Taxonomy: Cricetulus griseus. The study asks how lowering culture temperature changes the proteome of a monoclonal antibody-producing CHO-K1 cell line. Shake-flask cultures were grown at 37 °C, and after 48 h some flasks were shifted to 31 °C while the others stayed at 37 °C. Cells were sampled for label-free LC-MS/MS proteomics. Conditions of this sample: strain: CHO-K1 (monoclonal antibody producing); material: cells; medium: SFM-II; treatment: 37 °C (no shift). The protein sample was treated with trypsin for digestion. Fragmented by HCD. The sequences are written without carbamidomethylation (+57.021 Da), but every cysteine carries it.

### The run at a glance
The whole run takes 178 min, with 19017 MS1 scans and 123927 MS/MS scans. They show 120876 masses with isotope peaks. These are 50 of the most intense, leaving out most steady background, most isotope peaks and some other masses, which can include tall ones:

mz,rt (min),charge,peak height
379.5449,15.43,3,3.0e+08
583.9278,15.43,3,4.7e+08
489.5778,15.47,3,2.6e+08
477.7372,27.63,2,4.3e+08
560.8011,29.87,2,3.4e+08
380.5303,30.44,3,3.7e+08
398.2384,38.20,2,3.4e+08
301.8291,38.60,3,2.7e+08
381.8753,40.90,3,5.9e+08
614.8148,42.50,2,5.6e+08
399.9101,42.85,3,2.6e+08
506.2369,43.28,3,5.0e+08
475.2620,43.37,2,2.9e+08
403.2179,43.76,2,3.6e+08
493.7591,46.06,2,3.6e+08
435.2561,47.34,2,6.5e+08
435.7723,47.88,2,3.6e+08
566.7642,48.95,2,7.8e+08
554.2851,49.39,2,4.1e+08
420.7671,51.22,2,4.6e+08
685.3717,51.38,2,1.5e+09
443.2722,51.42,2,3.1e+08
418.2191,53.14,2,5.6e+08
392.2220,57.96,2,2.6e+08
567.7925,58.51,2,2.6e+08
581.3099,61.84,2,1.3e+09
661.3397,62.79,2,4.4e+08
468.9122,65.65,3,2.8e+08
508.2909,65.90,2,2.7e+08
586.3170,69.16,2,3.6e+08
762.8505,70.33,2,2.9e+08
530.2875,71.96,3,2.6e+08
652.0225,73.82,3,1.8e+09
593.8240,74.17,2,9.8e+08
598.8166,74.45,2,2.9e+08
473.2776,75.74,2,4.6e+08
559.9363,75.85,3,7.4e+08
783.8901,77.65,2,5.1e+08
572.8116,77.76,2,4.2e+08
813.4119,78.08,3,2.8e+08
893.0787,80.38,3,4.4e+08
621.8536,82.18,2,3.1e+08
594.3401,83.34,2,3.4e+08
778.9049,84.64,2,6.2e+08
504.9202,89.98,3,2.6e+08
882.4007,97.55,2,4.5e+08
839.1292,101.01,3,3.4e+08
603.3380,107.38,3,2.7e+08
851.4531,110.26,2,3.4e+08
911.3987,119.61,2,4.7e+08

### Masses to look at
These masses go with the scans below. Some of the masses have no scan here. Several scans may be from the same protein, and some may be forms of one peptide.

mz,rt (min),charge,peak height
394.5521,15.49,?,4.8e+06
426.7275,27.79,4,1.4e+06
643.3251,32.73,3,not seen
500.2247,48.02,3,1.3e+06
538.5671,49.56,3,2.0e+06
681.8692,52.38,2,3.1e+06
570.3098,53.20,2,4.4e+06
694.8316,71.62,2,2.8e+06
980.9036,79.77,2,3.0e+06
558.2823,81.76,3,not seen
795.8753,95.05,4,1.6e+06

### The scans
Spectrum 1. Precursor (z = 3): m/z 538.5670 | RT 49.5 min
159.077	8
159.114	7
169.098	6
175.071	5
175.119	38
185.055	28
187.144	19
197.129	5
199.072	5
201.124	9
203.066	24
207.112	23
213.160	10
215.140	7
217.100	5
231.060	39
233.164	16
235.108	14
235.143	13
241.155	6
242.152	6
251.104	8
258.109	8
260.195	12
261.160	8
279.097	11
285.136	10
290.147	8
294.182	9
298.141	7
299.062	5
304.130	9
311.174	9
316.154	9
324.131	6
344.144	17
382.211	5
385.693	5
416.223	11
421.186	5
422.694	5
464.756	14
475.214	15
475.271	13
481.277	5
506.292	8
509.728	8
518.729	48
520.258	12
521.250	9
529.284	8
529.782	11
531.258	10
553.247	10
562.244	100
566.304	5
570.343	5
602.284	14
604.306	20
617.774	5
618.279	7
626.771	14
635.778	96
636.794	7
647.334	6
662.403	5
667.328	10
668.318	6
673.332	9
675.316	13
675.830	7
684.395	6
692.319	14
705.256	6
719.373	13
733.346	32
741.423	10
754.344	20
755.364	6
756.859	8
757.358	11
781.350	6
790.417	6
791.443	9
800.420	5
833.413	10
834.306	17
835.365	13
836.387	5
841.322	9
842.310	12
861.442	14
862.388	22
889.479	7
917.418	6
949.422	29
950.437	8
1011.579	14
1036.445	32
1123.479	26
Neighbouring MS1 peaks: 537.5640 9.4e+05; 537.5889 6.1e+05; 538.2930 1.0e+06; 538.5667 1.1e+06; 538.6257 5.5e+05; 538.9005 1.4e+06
Peak assignments:
y1	175.119
y2	290.147
y5	604.306
y6	733.346
y7	862.388
y8	949.422
y8^2	475.214
y9	1036.445
y9^2	518.729
y10	1123.479
y10^2	562.244
y11^2	635.778
y12^2	692.319
b2	231.060
b3	344.144
y7-H2O^2	422.694
y9-H2O^2	509.728
y10-H2O^2	553.247
y11-H2O^2	626.771
a2	203.066
a3	316.154
int. SS	175.071
int. FS-CO	207.112
int. IF-CO	233.164
int. FS	235.108
int. IF	261.160
Hits:
* DDIFSSSEEEGKDR: 0.99
From: Emerin (Emd, A0A061HX07)

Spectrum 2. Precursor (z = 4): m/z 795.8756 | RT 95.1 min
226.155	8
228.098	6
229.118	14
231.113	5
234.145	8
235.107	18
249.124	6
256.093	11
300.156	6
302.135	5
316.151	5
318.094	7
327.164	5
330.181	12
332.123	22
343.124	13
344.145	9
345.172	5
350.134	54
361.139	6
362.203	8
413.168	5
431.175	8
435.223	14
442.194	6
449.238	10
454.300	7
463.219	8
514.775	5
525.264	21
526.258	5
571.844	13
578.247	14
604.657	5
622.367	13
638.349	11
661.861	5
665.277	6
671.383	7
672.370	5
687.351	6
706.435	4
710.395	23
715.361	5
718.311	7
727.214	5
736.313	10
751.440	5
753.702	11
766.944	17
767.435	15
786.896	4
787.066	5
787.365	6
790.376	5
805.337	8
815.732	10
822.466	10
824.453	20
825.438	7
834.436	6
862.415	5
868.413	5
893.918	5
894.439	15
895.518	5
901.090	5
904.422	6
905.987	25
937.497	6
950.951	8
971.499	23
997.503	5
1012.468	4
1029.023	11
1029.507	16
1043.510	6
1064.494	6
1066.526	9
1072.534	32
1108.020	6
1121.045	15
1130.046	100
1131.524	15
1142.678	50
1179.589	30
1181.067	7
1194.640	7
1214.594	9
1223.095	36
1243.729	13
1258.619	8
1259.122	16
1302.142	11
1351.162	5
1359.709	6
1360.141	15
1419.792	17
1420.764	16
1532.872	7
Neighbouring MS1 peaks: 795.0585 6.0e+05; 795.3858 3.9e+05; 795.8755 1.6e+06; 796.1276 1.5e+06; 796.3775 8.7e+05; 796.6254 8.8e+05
Peak assignments:
y2	234.145
y3	362.203
y4	525.264
y5	638.349
y6	751.440
y7	822.466
y8	937.497
y9	1066.526
y10	1194.640
y11^2	661.861
y12	1419.792
y12^2	710.395
y13	1532.872
y13^2	766.944
y14^2	824.453
y15^2	905.987
y16^2	971.499
y17^2	1029.023
y18^2	1072.534
y18^3	715.361
y19^2	1130.046
y19^3	753.702
y20^2	1179.589
y21^2	1223.095
y21^3	815.732
y22^2	1258.619
y23^2	1302.142
y23^3	868.413
b2	235.107
b3	350.134
b4	463.219
b5	578.247
b6	665.277
b7	736.313
y3-NH3	345.172
y19-H2O^2	1121.045
y21-NH3^2	1214.594
b3-H2O	332.123
b7-H2O	718.311
b8-H2O	805.337
b9-H2O	904.422
a4	435.223
int. PK	226.155
int. DL	229.118
int. DAL	300.156
int. SVD	302.135
int. SDL	316.151
int. DSD	318.094
int. DLD	344.145
int. SDLD	431.175
y22^2 isotope	1259.122
Hits:
* FSDLDSASVDSDMYDLPKKEDALLYQSK: 0.99
From: Emerin (Emd, A0A061HX07)

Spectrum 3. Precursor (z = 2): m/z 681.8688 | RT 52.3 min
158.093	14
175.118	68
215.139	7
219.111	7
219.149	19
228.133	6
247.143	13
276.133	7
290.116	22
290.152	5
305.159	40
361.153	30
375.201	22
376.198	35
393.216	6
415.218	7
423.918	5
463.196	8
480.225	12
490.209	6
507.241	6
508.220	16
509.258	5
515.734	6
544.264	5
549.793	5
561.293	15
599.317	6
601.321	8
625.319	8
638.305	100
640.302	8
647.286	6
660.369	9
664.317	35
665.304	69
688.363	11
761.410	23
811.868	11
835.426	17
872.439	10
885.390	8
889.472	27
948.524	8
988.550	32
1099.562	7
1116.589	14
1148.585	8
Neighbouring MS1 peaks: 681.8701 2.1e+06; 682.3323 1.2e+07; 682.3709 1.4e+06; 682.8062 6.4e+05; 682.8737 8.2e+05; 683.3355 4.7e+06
Peak assignments:
y5	561.293
y6	660.369
y7	761.410
y8	889.472
y9	988.550
y10	1116.589
b2	247.143
b3	375.201
y5-NH3	544.264
y8-NH3	872.439
y10-NH3	1099.562
y10-H2O^2	549.793
a2	219.149
Hits:
* VFQVQTVQQASK: 0.99
From: Latexin (Lxn, G3I519)

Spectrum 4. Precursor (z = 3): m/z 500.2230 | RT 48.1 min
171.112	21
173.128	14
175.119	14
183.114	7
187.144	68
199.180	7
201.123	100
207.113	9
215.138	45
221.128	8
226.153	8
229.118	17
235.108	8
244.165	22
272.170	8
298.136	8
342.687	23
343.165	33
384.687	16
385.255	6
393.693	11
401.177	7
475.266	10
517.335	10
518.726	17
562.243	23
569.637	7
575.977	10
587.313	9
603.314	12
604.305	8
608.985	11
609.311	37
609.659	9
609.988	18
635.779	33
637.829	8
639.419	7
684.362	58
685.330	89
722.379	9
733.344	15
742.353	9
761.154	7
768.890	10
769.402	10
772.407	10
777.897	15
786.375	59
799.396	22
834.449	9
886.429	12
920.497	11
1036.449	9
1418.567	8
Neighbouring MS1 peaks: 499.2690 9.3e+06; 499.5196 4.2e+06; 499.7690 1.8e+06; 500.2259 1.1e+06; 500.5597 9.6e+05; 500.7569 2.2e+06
Relative to scan 1, the neutral mass is about 115.03 Da lighter. Recurring here: that scan's y1, y5, y6, y9, y9^2, y10^2 and y11^2. Moved by the same mass: that scan's b3 to 229.118 (b2 here).
Peak assignments:
y1	175.119
y4	475.266
y5	604.305
y6	733.344
y9	1036.449
y9^2	518.726
y10^2	562.243
y11^2	635.779
b2	229.118
a2	201.123
Hits:
* DIFSSSEEEGKDR: 0.99
From: Emerin (Emd, A0A061HX07)

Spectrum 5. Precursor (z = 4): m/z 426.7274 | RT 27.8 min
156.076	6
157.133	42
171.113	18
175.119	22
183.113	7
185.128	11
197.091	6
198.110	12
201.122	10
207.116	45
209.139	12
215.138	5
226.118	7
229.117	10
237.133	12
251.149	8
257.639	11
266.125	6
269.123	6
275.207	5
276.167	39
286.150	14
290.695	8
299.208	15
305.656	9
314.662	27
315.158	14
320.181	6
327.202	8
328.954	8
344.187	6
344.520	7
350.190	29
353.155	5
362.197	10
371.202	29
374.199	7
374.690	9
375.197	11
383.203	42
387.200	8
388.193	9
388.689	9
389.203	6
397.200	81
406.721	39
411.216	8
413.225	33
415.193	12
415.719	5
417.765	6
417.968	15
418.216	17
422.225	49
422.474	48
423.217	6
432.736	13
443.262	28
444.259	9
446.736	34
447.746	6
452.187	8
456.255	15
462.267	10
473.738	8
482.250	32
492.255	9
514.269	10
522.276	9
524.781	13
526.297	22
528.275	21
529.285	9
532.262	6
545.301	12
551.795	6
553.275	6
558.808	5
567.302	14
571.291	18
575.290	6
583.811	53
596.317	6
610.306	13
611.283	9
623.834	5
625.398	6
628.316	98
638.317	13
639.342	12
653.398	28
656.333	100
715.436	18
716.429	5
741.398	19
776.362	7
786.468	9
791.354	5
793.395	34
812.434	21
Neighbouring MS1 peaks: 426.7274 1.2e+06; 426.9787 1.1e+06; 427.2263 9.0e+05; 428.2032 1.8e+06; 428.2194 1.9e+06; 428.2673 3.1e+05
Peak assignments:
y1	175.119
y2	276.167
y3	413.225
y3^2	207.116
y4	514.269
y4^2	257.639
y5	571.291
y6	628.316
y6^2	314.662
y7	741.398
y7^2	371.202
y8	812.434
y8^2	406.721
y9^2	456.255
y10^2	524.781
y10^3	350.190
b2	286.150
b3	415.193
b4	528.275
b5	656.333
b6	793.395
b6^2	397.200
b7^2	446.736
b8^2	482.250
b10^2	567.302
y3-H2O^2	198.110
y5-H2O	553.275
y6-H2O	610.306
y6-NH3	611.283
y6-H2O^2	305.656
y7-H2O^2	362.197
y9-NH3^2	447.746
b2-NH3	269.123
b5-H2O	638.317
b6-NH3	776.362
b6-H2O^2	388.193
b6-NH3^2	388.689
b8-NH3^2	473.738
a3	387.200
parent-H2O^4	422.225
parent-NH3^4	422.474
int. AL-CO	157.133
int. VA	171.113
int. AL	185.128
int. HV-CO	209.139
int. HV	237.133
int. QH	266.125
int. GGTH	353.155
Hits:
* ERELQHVALGGTHTR: 0.99
From: Secretory carrier-associated membrane protein (Scamp3, A0A8C2MZ64)

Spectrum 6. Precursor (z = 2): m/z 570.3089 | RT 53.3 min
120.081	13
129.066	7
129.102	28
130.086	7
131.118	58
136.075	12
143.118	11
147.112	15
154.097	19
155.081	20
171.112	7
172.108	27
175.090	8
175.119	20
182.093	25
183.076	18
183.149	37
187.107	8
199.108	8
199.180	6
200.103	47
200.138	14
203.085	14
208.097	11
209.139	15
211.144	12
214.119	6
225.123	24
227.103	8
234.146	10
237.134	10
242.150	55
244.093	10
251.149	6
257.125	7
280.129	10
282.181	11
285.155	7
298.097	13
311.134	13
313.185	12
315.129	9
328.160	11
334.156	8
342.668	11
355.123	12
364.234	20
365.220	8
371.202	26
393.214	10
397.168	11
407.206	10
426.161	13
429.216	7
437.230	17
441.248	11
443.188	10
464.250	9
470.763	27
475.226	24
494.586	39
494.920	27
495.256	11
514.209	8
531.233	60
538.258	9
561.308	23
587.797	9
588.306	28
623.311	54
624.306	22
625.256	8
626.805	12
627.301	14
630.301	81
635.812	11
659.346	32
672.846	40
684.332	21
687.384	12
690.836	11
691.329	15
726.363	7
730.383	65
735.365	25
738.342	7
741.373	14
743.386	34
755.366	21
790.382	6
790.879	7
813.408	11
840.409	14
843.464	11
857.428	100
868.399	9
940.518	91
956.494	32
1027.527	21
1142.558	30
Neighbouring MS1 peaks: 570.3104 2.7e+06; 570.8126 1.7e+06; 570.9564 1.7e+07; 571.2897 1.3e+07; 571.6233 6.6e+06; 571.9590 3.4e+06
Peak assignments:
y1	175.119
y4	475.226
y5	588.306
y6	659.346
y7	730.383
y8	843.464
y9	940.518
y9^2	470.763
b2	200.103
b2-H2O	182.093
b2-NH3	183.076
b3-NH3	280.129
b4-NH3	393.214
b5-NH3	464.250
a2	172.108
parent-H2O^2	561.308
int. API	282.181
Hits:
* QAPIAALGQDR: 0.99
From: Emerin (Emd, A0A061HX07)
Likely also present: LQAQQDAVNIVCHSK, 3+, precursor 570.96. Ions: y1 147.112, y2 234.146, b2 242.150, b3 313.185, y3 371.202, b4 441.248, y4 531.233, y5 630.301, b6 684.332, y6 743.386, b7 755.366, y7 857.428, y8 956.494, y9 1027.527, y10 1142.558

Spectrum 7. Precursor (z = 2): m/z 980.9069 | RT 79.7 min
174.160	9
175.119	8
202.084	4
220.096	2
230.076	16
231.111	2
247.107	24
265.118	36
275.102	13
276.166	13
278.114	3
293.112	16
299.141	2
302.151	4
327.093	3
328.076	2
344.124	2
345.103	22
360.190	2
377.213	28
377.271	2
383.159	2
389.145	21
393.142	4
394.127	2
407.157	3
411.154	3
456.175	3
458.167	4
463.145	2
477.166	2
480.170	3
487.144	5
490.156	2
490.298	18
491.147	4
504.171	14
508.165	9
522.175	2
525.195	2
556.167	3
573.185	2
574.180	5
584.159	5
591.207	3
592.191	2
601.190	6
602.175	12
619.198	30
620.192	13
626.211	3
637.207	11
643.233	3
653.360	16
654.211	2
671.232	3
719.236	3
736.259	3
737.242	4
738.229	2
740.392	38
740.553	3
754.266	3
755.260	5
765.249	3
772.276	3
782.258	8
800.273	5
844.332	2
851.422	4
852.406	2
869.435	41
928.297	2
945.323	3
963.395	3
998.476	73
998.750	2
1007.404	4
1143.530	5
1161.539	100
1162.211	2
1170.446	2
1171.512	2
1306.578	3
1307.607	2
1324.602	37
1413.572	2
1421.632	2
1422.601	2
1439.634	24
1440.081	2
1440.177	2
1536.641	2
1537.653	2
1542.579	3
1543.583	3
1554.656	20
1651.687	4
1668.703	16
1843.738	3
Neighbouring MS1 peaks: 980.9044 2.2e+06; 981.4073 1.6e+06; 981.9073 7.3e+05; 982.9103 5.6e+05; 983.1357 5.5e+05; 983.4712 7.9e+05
Peak assignments:
y1	175.119
y2	276.166
y3	377.213
y4	490.298
y5	653.360
y6	740.392
y7	869.435
y8	998.476
y9	1161.539
y10	1324.602
y11	1439.634
y12	1554.656
y13	1668.703
b2	293.112
b3	407.157
b5	637.207
b6	800.273
y3-NH3	360.190
y7-H2O	851.422
y7-NH3	852.406
y9-H2O	1143.530
y11-NH3	1422.601
y12-H2O	1536.641
y13-NH3	1651.687
b2-H2O	275.102
b3-H2O	389.145
b4-H2O	504.171
b5-H2O	619.198
b6-H2O	782.258
b7-H2O	945.323
a2	265.118
a6	772.276
int. ND	230.076
int. YN	278.114
int. NDD	345.103
int. YND	393.142
int. DDY	394.127
int. YYE	456.175
int. YNDD	508.165
y12-H2O isotope	1537.653
Hits:
* EYNDDYYEESYLTTR: 0.99
From: Emerin (Emd, A0A061HX07)

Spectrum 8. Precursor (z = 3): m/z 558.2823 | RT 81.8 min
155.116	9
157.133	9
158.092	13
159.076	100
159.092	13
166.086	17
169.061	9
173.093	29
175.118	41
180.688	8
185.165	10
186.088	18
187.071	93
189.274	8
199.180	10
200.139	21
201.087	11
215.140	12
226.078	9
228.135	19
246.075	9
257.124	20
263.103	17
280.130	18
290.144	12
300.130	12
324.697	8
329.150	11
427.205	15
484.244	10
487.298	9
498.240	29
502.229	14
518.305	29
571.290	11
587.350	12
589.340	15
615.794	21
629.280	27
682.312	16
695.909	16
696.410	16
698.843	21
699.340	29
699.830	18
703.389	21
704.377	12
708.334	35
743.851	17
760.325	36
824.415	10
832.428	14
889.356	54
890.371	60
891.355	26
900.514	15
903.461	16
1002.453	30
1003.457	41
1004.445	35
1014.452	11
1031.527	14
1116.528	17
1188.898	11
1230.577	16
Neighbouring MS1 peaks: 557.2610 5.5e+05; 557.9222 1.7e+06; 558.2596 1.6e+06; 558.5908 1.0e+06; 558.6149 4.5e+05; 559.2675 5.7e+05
Peak assignments:
y2	215.140
y4	518.305
y5	589.340
y6	703.389
y7	832.428
y8	903.461
y10	1031.527
b2	173.093
b7	571.290
b9	699.340
b9-NH3	682.312
Hits:
* TAAANAAAGAAENAFRVP: 0.99
From: Secretory carrier-associated membrane protein (Scamp3, A0A8C2MZ64)
Likely also present: GEAGQNLLEMMAHDR, 3+, precursor 557.92. Ions: y1 175.118, b2 187.071, y2 290.144, y3 427.205, y4 498.240, y5 629.280, y6 760.325, y8 1002.453

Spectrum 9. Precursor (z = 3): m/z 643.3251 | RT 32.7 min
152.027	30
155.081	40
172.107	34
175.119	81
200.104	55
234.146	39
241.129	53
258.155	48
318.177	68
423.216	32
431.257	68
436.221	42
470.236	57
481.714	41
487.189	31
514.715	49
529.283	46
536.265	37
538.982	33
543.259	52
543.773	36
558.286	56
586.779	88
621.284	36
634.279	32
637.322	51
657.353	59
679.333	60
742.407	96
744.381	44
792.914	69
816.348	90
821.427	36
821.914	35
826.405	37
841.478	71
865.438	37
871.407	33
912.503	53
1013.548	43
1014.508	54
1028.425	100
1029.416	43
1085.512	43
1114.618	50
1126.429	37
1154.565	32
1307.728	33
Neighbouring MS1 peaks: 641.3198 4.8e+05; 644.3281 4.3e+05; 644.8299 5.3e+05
Peak assignments:
y7	742.407
y8	841.478
y9	912.503
y10	1013.548
y11	1114.618
y14^2	657.353
y16^2	744.381
y17^2	792.914
y18^2	821.427
b2	200.104
a2	172.107
parent-H2O^3	637.322
Hits:
* QASGPSSAGATTAVSEKPGPK: 0.99
From: CAP-GLY domain containing linker protein 2 (Clip2, A0A8C2M1F0)

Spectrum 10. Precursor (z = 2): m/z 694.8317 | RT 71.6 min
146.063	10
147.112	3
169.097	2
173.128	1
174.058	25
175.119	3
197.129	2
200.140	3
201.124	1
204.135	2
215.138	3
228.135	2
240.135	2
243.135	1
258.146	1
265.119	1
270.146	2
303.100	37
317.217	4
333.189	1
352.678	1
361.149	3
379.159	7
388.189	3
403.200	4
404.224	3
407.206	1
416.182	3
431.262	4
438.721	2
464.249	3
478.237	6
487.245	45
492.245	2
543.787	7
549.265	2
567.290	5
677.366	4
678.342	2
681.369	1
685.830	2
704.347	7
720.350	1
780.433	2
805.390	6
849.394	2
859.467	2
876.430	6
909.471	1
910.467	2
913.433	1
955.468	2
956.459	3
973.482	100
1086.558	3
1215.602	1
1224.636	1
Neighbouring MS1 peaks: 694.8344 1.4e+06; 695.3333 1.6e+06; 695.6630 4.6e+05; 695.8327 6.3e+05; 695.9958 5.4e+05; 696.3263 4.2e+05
Peak assignments:
y1	175.119
y3	333.189
y4	404.224
y5	567.290
y6	704.347
y6^2	352.678
y7	805.390
y7^2	403.200
y8	876.430
y8^2	438.721
y9	973.482
y9^2	487.245
y10	1086.558
y10^2	543.787
y11	1215.602
b1	174.058
b2	303.100
b3	416.182
y9-H2O	955.468
y9-NH3	956.459
y9-H2O^2	478.237
a1	146.063
a3	388.189
parent-H2O^2	685.830
int. PA	169.097
int. EI-CO	215.138
int. EI	243.135
int. PAT	270.146
int. PATH	407.206
Hits:
* [Acetyl]-MEIPATHYAASR: 0.99
From: Latexin (Lxn, G3I519)

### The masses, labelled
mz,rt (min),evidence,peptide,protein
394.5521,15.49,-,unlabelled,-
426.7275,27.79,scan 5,ERELQHVALGGTHTR,Scamp3
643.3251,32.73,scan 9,QASGPSSAGATTAVSEKPGPK,Clip2
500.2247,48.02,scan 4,DIFSSSEEEGKDR,Emd
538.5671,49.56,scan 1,DDIFSSSEEEGKDR,Emd
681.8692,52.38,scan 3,VFQVQTVQQASK,Lxn
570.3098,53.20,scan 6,QAPIAALGQDR,Emd
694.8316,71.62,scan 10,[Acetyl]-MEIPATHYAASR,Lxn
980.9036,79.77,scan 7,EYNDDYYEESYLTTR,Emd
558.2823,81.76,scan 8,TAAANAAAGAAENAFRVP,Scamp3
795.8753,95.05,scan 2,FSDLDSASVDSDMYDLPKKEDALLYQSK,Emd

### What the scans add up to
- Scans 1, 2, 4, 6 and 7: 5 peptides of Emerin (Emd, A0A061HX07). These scans cover residues 62-104, 137-150 and 212-222 of its 259 residues.
- Scans 3 and 10: 2 peptides of Latexin (Lxn, G3I519). These scans cover residues 1-12 and 31-42 of its 222 residues.
- Scans 5 and 8: 2 peptides of Secretory carrier-associated membrane protein (Scamp3, A0A8C2MZ64). These scans cover residues 121-135 and 334-351 of its 351 residues.